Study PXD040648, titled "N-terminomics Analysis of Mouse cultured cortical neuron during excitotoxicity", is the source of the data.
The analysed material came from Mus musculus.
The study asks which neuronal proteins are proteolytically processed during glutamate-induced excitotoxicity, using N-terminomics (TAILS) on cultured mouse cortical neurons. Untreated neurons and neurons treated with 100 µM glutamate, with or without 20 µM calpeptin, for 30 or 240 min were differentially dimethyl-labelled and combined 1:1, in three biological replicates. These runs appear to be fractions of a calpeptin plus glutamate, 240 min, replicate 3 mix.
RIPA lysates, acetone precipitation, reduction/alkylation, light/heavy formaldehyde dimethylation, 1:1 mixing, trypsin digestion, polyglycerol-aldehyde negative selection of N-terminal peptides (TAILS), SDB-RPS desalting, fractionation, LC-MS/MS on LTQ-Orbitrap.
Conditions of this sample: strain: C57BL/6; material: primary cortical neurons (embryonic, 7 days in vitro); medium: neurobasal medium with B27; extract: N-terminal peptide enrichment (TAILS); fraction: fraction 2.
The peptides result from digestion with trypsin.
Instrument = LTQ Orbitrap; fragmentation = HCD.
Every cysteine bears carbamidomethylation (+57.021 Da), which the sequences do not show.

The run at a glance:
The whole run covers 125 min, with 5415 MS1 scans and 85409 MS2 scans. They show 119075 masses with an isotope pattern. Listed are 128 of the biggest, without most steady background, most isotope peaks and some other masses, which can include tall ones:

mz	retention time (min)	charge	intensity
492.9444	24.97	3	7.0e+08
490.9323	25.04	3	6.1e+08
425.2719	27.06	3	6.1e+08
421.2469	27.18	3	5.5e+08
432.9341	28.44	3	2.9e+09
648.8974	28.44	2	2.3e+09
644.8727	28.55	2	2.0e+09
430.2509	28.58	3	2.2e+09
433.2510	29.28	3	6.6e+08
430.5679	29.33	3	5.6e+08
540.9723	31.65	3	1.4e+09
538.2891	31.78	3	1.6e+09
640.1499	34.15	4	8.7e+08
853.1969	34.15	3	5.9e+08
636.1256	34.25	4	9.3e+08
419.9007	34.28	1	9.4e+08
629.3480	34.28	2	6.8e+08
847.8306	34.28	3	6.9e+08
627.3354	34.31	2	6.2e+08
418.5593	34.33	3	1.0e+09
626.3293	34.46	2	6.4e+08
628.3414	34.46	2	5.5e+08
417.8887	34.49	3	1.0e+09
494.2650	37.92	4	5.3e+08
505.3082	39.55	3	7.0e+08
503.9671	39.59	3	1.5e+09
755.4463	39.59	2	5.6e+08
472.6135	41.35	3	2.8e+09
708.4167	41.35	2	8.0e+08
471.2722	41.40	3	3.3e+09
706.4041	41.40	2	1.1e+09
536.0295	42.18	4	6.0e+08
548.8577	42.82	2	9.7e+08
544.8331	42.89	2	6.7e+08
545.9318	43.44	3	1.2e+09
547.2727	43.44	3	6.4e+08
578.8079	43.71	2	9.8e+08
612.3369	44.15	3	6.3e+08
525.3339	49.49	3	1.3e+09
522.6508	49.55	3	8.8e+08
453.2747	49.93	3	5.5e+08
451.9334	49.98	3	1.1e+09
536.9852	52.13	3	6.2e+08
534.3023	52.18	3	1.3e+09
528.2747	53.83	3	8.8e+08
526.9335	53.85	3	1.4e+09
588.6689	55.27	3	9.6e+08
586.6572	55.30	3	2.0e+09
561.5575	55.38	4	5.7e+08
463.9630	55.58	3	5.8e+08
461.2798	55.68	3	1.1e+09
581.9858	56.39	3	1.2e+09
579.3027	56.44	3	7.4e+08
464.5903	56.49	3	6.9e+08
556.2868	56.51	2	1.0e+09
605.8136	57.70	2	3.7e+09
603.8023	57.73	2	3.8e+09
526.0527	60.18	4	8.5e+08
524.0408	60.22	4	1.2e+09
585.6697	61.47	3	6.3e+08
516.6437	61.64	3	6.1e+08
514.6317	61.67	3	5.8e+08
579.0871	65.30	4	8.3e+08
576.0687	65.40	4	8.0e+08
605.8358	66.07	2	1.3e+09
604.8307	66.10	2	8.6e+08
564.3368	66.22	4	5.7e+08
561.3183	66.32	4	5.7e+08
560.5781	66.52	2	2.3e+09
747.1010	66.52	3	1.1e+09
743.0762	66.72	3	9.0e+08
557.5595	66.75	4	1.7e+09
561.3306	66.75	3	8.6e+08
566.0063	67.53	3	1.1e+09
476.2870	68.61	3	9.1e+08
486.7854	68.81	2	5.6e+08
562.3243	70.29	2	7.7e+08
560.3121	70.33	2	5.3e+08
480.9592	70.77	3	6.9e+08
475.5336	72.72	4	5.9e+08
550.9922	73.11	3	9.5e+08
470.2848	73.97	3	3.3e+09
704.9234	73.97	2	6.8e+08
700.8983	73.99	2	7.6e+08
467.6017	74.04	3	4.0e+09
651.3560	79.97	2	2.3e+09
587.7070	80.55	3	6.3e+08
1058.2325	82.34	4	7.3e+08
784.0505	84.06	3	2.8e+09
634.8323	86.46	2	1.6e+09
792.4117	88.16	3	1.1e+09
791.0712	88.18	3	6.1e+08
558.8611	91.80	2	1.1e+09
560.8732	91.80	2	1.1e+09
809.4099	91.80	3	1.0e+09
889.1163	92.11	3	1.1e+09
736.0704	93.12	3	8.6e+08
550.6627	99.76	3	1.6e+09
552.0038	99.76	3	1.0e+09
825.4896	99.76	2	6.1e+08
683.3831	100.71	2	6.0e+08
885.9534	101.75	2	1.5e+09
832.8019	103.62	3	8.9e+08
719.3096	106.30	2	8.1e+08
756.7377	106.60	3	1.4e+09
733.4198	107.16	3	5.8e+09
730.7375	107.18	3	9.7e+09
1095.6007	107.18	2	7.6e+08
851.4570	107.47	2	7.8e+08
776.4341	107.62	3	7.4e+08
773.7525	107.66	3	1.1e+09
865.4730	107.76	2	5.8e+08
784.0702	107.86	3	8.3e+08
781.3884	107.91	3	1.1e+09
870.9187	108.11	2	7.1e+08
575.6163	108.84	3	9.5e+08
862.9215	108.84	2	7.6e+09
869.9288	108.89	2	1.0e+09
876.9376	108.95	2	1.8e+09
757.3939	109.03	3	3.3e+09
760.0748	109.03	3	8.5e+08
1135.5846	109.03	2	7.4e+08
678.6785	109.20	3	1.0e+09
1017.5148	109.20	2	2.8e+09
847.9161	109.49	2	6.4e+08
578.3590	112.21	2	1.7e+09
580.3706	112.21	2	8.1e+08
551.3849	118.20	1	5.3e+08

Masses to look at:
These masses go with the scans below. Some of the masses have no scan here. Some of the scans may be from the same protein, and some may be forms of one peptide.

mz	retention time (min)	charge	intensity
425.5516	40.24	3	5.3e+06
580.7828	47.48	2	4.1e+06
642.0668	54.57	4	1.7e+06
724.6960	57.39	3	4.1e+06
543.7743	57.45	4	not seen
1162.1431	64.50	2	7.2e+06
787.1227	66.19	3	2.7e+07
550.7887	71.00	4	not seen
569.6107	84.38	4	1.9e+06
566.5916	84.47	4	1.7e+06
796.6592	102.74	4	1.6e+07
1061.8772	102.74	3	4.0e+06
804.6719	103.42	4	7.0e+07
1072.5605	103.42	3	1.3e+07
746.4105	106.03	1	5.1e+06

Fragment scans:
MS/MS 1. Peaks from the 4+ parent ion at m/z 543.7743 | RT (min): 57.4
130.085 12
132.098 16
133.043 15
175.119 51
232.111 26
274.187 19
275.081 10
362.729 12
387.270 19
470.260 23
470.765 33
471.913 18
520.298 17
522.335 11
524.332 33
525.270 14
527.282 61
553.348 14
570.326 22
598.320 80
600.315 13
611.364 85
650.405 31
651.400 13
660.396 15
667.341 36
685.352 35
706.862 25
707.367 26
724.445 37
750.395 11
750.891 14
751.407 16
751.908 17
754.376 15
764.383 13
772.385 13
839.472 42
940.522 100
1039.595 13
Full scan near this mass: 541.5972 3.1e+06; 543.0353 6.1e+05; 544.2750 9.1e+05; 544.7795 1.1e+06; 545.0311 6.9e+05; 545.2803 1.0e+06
Candidates, best first: {"K[+28.0313]PTDGASSSNCVTDISHLVR": 0.75, "[+28.0313]-KPTDGASSSNCVTDISHLVR": 0.10, "other": 0.15}
Protein: Nuclear autoantigenic sperm protein (Nasp, Q99MD9)
Assigned peaks (top candidate): imm. C(cam) (133.043), y1 (175.119), y2 (274.187), int(NC) (275.081), y6++ (362.729), y3 (387.270), b4 (470.260), y8++ (470.765), y9++ (520.298), y4 (524.332), b5 (527.282), a6 (570.326), b6 (598.320), y10++ (600.315), y5 (611.364), b7-H2O (667.341), b7 (685.352), y6 (724.445), b8-H2O (754.376), b8 (772.385), y7 (839.472), y8 (940.522), y9 (1039.595)

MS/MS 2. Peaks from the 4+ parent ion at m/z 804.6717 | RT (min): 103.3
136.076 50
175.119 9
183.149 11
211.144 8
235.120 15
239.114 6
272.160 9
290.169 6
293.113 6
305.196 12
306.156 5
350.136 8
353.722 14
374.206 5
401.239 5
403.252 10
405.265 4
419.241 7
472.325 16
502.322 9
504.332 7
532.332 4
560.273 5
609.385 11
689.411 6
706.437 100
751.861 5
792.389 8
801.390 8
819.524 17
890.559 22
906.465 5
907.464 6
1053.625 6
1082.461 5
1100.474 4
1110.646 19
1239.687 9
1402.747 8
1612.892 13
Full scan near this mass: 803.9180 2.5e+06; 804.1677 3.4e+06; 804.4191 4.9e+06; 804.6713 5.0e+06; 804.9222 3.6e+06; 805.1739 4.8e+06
Candidates, best first: {"[+32.0564]-TTGIVMDSGDGVTHTVPIYEGYALPHAILR": 0.40, "other": 0.60}
Protein: Actin, cytoplasmic 1 (Actb, P60710) (or a close relative), if the peptide is right
Assigned peaks: imm. Y (136.076), y1 (175.119), int(PI-CO) (183.149), int(PI) (211.144), int(PH) (235.120), int(TH) (239.114), int(TGI) (272.160), int(YE) (293.113), y5++ (305.196), int(PHA) (306.156), int(YEG) (350.136), y6++ (353.722), int(PIY) (374.206), b4 (405.265), int(ALPH) (419.241), y4 (472.325), b5 (504.332), int(PIYEG) (560.273), y5 (609.385), y6-NH3 (689.411), y6 (706.437), y7 (819.524), y8 (890.559), b18++ (907.464), y9 (1053.625), y10 (1110.646), y11 (1239.687), y12 (1402.747), y14 (1612.892)

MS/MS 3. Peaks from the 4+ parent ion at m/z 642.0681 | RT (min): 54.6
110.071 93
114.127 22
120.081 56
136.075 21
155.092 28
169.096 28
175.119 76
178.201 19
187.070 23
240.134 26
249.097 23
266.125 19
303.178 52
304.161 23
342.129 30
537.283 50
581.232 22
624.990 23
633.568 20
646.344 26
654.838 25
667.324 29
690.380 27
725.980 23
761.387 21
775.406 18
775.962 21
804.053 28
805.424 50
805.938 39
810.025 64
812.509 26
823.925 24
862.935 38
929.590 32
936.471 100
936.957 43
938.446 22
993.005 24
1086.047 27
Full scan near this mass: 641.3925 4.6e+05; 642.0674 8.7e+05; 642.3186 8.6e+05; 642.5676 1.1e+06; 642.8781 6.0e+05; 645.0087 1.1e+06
Candidates, best first: {"HQEGEIFDTEK[+28.0313]EK[+28.0313]YEITEQR": 0.85, "other": 0.15}
Protein: Large ribosomal subunit protein eL6 (Rpl6, P47911)
Assigned peaks: imm. H (110.071), imm. F (120.081), imm. Y (136.075), y1 (175.119), int(EG) (187.070), b2-NH3 (249.097), b2 (266.125), y2 (303.178), y12+++ (537.283), b5 (581.232), y5 (646.344), y10++ (690.380), y6 (775.406), y12++ (805.424), y13++ (862.935), y14++ (936.471), y7 (938.446), y15++ (993.005), y17++ (1086.047)

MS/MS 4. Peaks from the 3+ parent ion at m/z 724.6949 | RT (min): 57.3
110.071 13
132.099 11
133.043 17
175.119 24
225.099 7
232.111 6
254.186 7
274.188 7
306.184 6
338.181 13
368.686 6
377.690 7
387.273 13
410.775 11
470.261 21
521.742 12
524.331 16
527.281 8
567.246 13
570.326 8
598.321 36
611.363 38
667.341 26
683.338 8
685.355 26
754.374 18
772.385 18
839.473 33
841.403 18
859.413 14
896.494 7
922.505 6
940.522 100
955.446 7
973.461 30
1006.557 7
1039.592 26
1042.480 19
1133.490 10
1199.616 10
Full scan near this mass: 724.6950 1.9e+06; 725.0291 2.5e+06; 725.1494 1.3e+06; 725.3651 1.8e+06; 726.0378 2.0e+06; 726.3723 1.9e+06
Candidates, best first: {"[+28.0313]-KPTDGASSSNCVTDISHLVR": 0.60, "K[+28.0313]PTDGASSSNCVTDISHLVR": 0.30}
Protein: Nuclear autoantigenic sperm protein (Nasp, Q99MD9)
Assigned peaks (top candidate): imm. H (110.071), imm. C(cam) (133.043), y1 (175.119), int(SH) (225.099), b2 (254.186), y2 (274.188), y5++ (306.184), int(ISH) (338.181), b8-H2O++ (377.690), y3 (387.273), b4 (470.261), y4 (524.331), b5 (527.281), b11++ (567.246), a6 (570.326), b6 (598.321), y5 (611.363), b7-H2O (667.341), b7 (685.355), b8-H2O (754.374), b8 (772.385), y7 (839.473), b9-H2O (841.403), b9 (859.413), y8-H2O (922.505), y8 (940.522), b10-H2O (955.446), b10 (973.461), y9 (1039.592), b11 (1133.490), y10 (1199.616)

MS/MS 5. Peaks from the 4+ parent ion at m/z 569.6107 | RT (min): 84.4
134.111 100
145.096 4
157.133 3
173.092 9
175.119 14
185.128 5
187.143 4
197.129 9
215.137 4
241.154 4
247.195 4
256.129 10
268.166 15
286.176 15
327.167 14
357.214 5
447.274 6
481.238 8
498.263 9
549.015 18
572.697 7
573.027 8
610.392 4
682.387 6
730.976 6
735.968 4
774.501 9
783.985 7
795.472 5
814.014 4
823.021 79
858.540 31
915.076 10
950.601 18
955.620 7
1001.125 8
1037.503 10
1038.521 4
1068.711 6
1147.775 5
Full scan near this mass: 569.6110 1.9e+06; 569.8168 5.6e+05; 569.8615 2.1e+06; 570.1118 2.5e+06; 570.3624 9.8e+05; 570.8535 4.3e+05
Candidates, best first: {"[+32.0564]-EITALAPSTMK[+32.0564]IK[+32.0564]IIAPPER": 0.90}
Protein: Actin, cytoplasmic 1 (Actb, P60710) (or a close relative)
Assigned peaks: a1 (134.111), int(TA-CO) (145.096), int(AL-CO) (157.133), int(TA) (173.092), y1 (175.119), int(AL) (185.128), int(IT-CO) (187.143), int(IT-H2O) (197.129), int(IT) (215.137), a2 (247.195), int(APS) (256.129), int(ITA-H2O) (268.166), int(ITA) (286.176), int(TALA) (357.214), b4 (447.274), y4-NH3 (481.238), y4 (498.263), y14+++ (549.015), y15+++ (572.697), y15+++ iso1 (573.027), y16+++ (610.392), y6 (682.387), y12++ (730.976), y13++ (774.501), y7 (795.472), y14-H2O++ (814.014), y14++ (823.021), y15++ (858.540), y16++ (915.076), y17++ (950.601), y8 (955.620), y18++ (1001.125), y9 (1068.711)

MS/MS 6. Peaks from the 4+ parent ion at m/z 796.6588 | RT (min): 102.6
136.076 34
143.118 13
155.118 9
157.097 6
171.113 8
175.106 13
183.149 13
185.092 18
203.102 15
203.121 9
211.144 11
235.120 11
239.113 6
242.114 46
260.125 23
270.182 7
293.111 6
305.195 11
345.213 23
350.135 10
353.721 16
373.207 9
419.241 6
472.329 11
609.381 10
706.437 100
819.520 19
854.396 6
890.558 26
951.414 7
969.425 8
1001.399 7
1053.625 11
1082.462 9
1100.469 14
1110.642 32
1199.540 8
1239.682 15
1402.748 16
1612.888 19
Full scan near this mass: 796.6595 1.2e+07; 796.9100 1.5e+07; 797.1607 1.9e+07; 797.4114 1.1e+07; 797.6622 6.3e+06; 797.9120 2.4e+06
Candidates, best first: {"TTGIVMDSGDGVTHTVPIYEGYALPHAILR": 0.90}
Protein: Actin, cytoplasmic 1 (Actb, P60710) (or a close relative)
Assigned peaks: imm. Y (136.076), int(GI-CO) (143.118), int(GV) (157.097), int(GI) (171.113), a2 (175.106), int(PI-CO) (183.149), b2-H2O (185.092), b2 (203.102), int(PI) (211.144), int(PH) (235.120), int(TH) (239.113), b3-H2O (242.114), b3 (260.125), int(GIV) (270.182), int(YE) (293.111), y5++ (305.195), a4 (345.213), int(YEG) (350.135), y6++ (353.721), b4 (373.207), int(ALPH) (419.241), y4 (472.329), y5 (609.381), y6 (706.437), y7 (819.520), y8 (890.558), y9 (1053.625), y10 (1110.642), y11 (1239.682), y12 (1402.748), y14 (1612.888)

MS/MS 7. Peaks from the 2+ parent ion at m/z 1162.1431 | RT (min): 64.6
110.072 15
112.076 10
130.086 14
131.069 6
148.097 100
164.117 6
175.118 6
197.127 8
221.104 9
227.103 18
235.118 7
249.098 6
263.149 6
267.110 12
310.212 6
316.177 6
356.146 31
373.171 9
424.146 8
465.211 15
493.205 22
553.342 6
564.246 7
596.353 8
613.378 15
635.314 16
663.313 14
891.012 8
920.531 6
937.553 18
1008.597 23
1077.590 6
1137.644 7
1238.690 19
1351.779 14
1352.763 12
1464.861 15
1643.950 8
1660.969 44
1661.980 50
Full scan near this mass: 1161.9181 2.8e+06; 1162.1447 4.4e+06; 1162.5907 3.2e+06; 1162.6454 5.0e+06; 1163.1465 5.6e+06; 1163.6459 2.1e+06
Candidates, best first: {"VAPEEHPVLLTEAPLNPK[+28.0313]ANR": 0.35, "other": 0.65}
Protein: Actin, cytoplasmic 1 (Actb, P60710) (or a close relative), if the peptide is right
Assigned peaks: imm. H (110.072), y1 (175.118), int(PVL) (310.212), int(PEE) (356.146), int(PEEH) (493.205), y5-NH3 (596.353), y5 (613.378), a6 (635.314), b6 (663.313), y16-NH3++ (891.012), y8-NH3 (920.531), y8 (937.553), y9 (1008.597), y10 (1137.644), y11 (1238.690), y12 (1351.779), y13 (1464.861), y15-NH3 (1643.950), y15 (1660.969), y15 iso1 (1661.980)

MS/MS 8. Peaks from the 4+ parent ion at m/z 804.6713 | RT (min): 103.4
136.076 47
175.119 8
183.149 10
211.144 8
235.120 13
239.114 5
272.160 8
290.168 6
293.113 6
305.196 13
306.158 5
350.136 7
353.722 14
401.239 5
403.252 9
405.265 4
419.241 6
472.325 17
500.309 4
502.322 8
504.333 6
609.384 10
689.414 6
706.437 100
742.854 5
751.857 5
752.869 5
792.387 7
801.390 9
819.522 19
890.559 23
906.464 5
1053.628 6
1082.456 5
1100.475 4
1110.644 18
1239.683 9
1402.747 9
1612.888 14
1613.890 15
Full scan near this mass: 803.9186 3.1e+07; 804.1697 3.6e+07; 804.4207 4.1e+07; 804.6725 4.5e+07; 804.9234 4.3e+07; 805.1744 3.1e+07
Candidates, best first: {"[+32.0564]-TTGIVMDSGDGVTHTVPIYEGYALPHAILR": 0.40, "other": 0.60}
Protein: Actin, cytoplasmic 1 (Actb, P60710) (or a close relative), if the peptide is right
Assigned peaks: imm. Y (136.076), y1 (175.119), int(PI-CO) (183.149), int(PI) (211.144), int(PH) (235.120), int(TH) (239.114), int(TGI) (272.160), int(YE) (293.113), y5++ (305.196), int(PHA) (306.158), int(YEG) (350.136), y6++ (353.722), b4 (405.265), int(ALPH) (419.241), y4 (472.325), b5 (504.333), y5 (609.384), y6-NH3 (689.414), y6 (706.437), b15++ (752.869), y7 (819.522), y8 (890.559), y9 (1053.628), y10 (1110.644), y11 (1239.683), y12 (1402.747), y14 (1612.888), y14 iso1 (1613.890)

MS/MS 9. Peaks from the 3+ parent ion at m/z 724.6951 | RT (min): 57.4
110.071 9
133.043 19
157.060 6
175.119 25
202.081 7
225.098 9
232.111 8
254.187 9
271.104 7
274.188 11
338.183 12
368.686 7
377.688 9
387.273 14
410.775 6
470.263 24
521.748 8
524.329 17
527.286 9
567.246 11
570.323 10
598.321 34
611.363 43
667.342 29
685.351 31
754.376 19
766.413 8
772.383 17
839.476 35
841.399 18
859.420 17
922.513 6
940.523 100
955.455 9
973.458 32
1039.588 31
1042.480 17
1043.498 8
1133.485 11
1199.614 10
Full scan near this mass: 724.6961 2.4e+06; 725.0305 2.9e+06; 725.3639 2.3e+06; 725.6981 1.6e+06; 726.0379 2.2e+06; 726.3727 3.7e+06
Candidates, best first: {"[+28.0313]-KPTDGASSSNCVTDISHLVR": 0.50, "K[+28.0313]PTDGASSSNCVTDISHLVR": 0.35}
Protein: Nuclear autoantigenic sperm protein (Nasp, Q99MD9)
Assigned peaks (top candidate): imm. H (110.071), imm. C(cam) (133.043), y1 (175.119), int(SN) (202.081), int(SH) (225.098), b2 (254.187), y2 (274.188), int(ISH) (338.183), b8-H2O++ (377.688), y3 (387.273), b4 (470.263), y4 (524.329), b5 (527.286), b11++ (567.246), a6 (570.323), b6 (598.321), y5 (611.363), b7-H2O (667.342), b7 (685.351), b8-H2O (754.376), b8 (772.383), y7 (839.476), b9-H2O (841.399), b9 (859.420), y8-H2O (922.513), y8 (940.523), b10-H2O (955.455), b10 (973.458), y9 (1039.588), b11 (1133.485), y10 (1199.614)

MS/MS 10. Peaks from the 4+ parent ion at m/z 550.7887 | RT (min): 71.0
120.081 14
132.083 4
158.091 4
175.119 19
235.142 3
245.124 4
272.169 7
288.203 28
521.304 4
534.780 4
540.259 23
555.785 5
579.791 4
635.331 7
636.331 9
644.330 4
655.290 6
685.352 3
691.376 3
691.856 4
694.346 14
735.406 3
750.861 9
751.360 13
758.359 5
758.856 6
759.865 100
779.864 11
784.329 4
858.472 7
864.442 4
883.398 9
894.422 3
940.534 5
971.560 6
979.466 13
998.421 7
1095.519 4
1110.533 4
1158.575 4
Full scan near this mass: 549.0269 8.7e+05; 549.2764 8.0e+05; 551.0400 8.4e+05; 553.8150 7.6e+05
Candidates, best first: {"[+32.0564]-GIHETTFNSIMK[+32.0564]CDVDIR": 0.40, "other": 0.60}
Protein: Actin, cytoplasmic 1 (Actb, P60710) (or a close relative), if the peptide is right
Assigned peaks: imm. F (120.081), y1-NH3 (158.091), y1 (175.119), b4++ (235.142), y2 (288.203), y8++ (534.780), y11++ (691.856)

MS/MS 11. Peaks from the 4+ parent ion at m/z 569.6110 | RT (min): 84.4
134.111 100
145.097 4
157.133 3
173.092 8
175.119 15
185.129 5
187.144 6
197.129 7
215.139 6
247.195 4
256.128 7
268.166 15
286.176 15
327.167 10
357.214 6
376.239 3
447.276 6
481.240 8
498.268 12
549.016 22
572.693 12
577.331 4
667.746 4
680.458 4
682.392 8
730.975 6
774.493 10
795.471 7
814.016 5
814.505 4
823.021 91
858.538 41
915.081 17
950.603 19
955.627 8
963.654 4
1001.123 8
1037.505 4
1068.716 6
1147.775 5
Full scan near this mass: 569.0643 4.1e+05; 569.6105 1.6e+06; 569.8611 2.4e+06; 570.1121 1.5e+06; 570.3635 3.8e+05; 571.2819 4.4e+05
Same precursor as scan 5 and at about the same time. Recurring here: that scan's y13++, y14++, y14+++, y15++, y15+++, y16++, y17++ and y18++.
Candidates, best first: {"[+32.0564]-EITALAPSTMK[+32.0564]IK[+32.0564]IIAPPER": 0.90}
Protein: Actin, cytoplasmic 1 (Actb, P60710) (or a close relative)
Assigned peaks: a1 (134.111), int(TA-CO) (145.097), int(AL-CO) (157.133), int(TA) (173.092), y1 (175.119), int(AL) (185.129), int(IT-CO) (187.144), int(IT-H2O) (197.129), int(IT) (215.139), a2 (247.195), int(APS) (256.128), int(ITA-H2O) (268.166), int(ITA) (286.176), int(TALA) (357.214), b3 (376.239), b4 (447.276), y4-NH3 (481.240), y4 (498.268), y14+++ (549.016), y15+++ (572.693), int(PSTMK[+32.0564]) (577.331), y18+++ (667.746), y11++ (680.458), y6 (682.392), y12++ (730.975), y13++ (774.493), y7 (795.471), y14-H2O++ (814.016), y14-NH3++ (814.505), y14++ (823.021), y15++ (858.538), y16++ (915.081), y17++ (950.603), y8 (955.627), y18++ (1001.123), y9 (1068.716)

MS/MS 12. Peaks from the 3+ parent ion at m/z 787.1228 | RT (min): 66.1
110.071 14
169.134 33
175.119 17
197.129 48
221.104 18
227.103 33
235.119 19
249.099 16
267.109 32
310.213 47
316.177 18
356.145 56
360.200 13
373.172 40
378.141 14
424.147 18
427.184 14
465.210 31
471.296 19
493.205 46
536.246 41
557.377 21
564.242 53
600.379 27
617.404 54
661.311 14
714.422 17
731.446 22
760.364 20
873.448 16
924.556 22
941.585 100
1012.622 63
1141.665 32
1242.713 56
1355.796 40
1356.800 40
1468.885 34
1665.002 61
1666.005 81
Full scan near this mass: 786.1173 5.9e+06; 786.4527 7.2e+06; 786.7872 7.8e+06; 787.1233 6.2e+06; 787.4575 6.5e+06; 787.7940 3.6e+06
Candidates, best first: {"[+32.0564]-VAPEEHPVLLTEAPLNPK[+32.0564]ANR": 0.90}
Protein: Actin, cytoplasmic 1 (Actb, P60710) (or a close relative)
Assigned peaks: imm. H (110.071), int(PV-CO) (169.134), y1 (175.119), int(PV) (197.129), int(PE) (227.103), int(HP) (235.119), int(EH-H2O) (249.099), int(EH) (267.109), int(PVL) (310.213), int(PEE) (356.145), y3 (360.200), int(APEE) (427.184), y8++ (471.296), int(PEEH) (493.205), y5-NH3 (600.379), y5 (617.404), y6-NH3 (714.422), y6 (731.446), y8-NH3 (924.556), y8 (941.585), y9 (1012.622), y10 (1141.665), y11 (1242.713), y12 (1355.796), y12 iso1 (1356.800), y13 (1468.885), y15 (1665.002), y15 iso1 (1666.005)

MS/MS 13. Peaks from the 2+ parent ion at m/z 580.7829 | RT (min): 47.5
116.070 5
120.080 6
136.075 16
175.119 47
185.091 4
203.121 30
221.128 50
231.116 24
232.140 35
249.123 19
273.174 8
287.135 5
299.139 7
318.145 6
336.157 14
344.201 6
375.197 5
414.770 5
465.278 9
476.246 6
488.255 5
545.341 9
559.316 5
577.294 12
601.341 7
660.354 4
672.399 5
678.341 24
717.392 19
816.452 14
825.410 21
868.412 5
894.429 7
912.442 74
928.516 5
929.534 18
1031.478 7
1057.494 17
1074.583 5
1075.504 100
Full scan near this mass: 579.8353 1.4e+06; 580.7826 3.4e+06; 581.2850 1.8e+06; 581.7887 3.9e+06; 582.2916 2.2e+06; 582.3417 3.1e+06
Candidates, best first: {"[+28.0313]-GYSFTTTAER": 0.90}
Protein: Actin, cytoplasmic 1 (Actb, P60710) (or a close relative)
Assigned peaks: imm. F (120.080), imm. Y (136.075), y1 (175.119), a2 (221.128), b2 (249.123), y2-NH3 (287.135), b3-H2O (318.145), b3 (336.157), y3 (375.197), y4 (476.246), y5 (577.294), y6 (678.341), y7 (825.410), y8-H2O (894.429), y8 (912.442), y9-H2O (1057.494), y9 (1075.504)

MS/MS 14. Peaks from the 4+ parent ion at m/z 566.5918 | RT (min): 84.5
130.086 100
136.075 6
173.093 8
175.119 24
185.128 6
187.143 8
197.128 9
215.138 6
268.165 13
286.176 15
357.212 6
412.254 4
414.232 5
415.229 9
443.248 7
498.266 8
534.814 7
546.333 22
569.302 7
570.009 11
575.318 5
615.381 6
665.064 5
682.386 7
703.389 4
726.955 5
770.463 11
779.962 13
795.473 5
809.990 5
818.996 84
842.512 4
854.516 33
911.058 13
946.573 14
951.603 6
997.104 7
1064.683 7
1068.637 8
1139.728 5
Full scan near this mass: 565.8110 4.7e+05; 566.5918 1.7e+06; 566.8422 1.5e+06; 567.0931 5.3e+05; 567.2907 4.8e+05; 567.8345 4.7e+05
Compared with scan 5, the neutral mass is about 12.08 Da lighter. Recurring here: scan 5's y1, y4, y6 and y7.
Candidates, best first: {"[+28.0313]-EITALAPSTMK[+28.0313]IK[+28.0313]IIAPPER": 0.90}
Protein: Actin, cytoplasmic 1 (Actb, P60710) (or a close relative)
Assigned peaks: a1 (130.086), int(TA) (173.093), y1 (175.119), int(AL) (185.128), int(IT-CO) (187.143), int(IT-H2O) (197.128), int(IT) (215.138), int(ITA-H2O) (268.165), int(ITA) (286.176), int(TALA) (357.212), b4 (443.248), y4 (498.266), y14+++ (546.333), y5 (569.302), y15+++ (570.009), y18+++ (665.064), y6 (682.386), y12++ (726.955), y13++ (770.463), y7 (795.473), y14-H2O++ (809.990), y14++ (818.996), y15++ (854.516), y16++ (911.058), y17++ (946.573), y8 (951.603), y18++ (997.104), y9 (1064.683)

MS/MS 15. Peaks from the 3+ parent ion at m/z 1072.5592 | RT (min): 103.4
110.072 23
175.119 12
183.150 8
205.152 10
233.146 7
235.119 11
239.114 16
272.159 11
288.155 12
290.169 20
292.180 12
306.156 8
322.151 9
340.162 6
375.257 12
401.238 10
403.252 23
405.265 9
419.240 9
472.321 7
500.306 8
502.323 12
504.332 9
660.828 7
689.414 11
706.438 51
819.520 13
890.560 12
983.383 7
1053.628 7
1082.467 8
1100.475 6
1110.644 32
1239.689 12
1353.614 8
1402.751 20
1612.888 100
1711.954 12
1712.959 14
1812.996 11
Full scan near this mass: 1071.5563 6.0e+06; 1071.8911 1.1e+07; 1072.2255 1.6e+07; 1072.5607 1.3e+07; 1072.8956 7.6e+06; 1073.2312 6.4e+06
Relative to scan 6, this peptide measures about 32.05 Da heavier. The peaks in common include scan 6's y6, y7, y8, y9, y10, y11, y12 and y14. Moved by the same mass: scan 6's b3 to 292.180, b4 to 405.265.
Candidates, best first: {"[+32.0564]-TTGIVMDSGDGVTHTVPIYEGYALPHAILR": 0.90}
Protein: Actin, cytoplasmic 1 (Actb, P60710) (or a close relative)
Assigned peaks: imm. H (110.072), y1 (175.119), int(PH) (235.119), int(TH) (239.114), int(TGI) (272.159), b3 (292.180), int(PHA) (306.156), int(THT-H2O) (322.151), int(THT) (340.162), b4 (405.265), int(ALPH) (419.240), y4 (472.321), b5 (504.332), y6-NH3 (689.414), y6 (706.438), y7 (819.520), y8 (890.560), y9 (1053.628), y10 (1110.644), y11 (1239.689), y12 (1402.751), y14 (1612.888), y15 (1711.954), y15 iso1 (1712.959), y16 (1812.996)

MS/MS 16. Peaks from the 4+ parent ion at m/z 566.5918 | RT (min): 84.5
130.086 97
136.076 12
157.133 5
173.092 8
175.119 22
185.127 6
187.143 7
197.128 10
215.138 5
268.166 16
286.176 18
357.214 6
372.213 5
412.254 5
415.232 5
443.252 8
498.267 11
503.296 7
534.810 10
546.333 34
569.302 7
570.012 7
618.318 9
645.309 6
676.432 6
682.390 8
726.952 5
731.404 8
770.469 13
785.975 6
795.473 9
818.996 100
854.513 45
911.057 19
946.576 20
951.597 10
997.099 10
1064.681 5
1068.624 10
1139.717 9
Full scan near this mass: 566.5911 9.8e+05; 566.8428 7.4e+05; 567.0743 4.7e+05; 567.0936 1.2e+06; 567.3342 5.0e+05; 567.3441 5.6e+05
Same precursor as scan 14 and at about the same time. Shared peaks include that scan's y13++, y14++, y14+++, y15++, y15+++, y16++, y17++ and y18++.
Candidates, best first: {"[+28.0313]-EITALAPSTMK[+28.0313]IK[+28.0313]IIAPPER": 0.90}
Protein: Actin, cytoplasmic 1 (Actb, P60710) (or a close relative)
Assigned peaks: a1 (130.086), int(AL-CO) (157.133), int(TA) (173.092), y1 (175.119), int(AL) (185.127), int(IT-CO) (187.143), int(IT-H2O) (197.128), int(IT) (215.138), int(ITA-H2O) (268.166), int(ITA) (286.176), int(TALA) (357.214), b3 (372.213), b4 (443.252), y4 (498.267), y14+++ (546.333), y5 (569.302), y15+++ (570.012), y11++ (676.432), y6 (682.390), y12++ (726.952), y13++ (770.469), y7 (795.473), y14++ (818.996), y15++ (854.513), y16++ (911.057), y17++ (946.576), y8 (951.597), y18++ (997.099), y9 (1064.681)

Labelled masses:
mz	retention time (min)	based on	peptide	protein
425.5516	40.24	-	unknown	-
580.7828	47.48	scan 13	[+28.0313]-GYSFTTTAER	Actb (or a close relative)
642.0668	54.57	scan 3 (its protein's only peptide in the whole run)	HQEGEIFDTEK[+28.0313]EK[+28.0313]YEITEQR	Rpl6 (rests on one peptide)
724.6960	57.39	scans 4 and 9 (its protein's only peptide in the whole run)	[+28.0313]-KPTDGASSSNCVTDISHLVR (site uncertain)	Nasp (rests on one peptide)
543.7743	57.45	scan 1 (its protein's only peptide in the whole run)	K[+28.0313]PTDGASSSNCVTDISHLVR (site uncertain)	Nasp (rests on one peptide)
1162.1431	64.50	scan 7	VAPEEHPVLLTEAPLNPK[+28.0313]ANR (only a guess)	Actb (or a close relative), if the peptide is right
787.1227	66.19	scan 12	[+32.0564]-VAPEEHPVLLTEAPLNPK[+32.0564]ANR	Actb (or a close relative)
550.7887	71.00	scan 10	[+32.0564]-GIHETTFNSIMK[+32.0564]CDVDIR (only a guess)	Actb (or a close relative), if the peptide is right
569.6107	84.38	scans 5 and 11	[+32.0564]-EITALAPSTMK[+32.0564]IK[+32.0564]IIAPPER	Actb (or a close relative)
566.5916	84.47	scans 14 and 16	[+28.0313]-EITALAPSTMK[+28.0313]IK[+28.0313]IIAPPER	Actb (or a close relative)
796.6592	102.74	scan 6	TTGIVMDSGDGVTHTVPIYEGYALPHAILR	Actb (or a close relative)
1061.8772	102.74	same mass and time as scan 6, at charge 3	TTGIVMDSGDGVTHTVPIYEGYALPHAILR	Actb (or a close relative)
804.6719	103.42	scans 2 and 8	[+32.0564]-TTGIVMDSGDGVTHTVPIYEGYALPHAILR (only a guess)	Actb (or a close relative), if the peptide is right
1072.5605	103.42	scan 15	[+32.0564]-TTGIVMDSGDGVTHTVPIYEGYALPHAILR	Actb (or a close relative)
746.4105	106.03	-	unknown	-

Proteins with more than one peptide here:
- Scans 5, 6, 11, 12, 13, 14, 15 and 16: 4 peptides of Actin, cytoplasmic 1 (Actb, P60710). These scans cover residues 96-116, 148-177, 197-206 and 316-335 of its 375 residues. Each could also come from a close relative. Scans 2, 7, 8 and 10 may belong here too.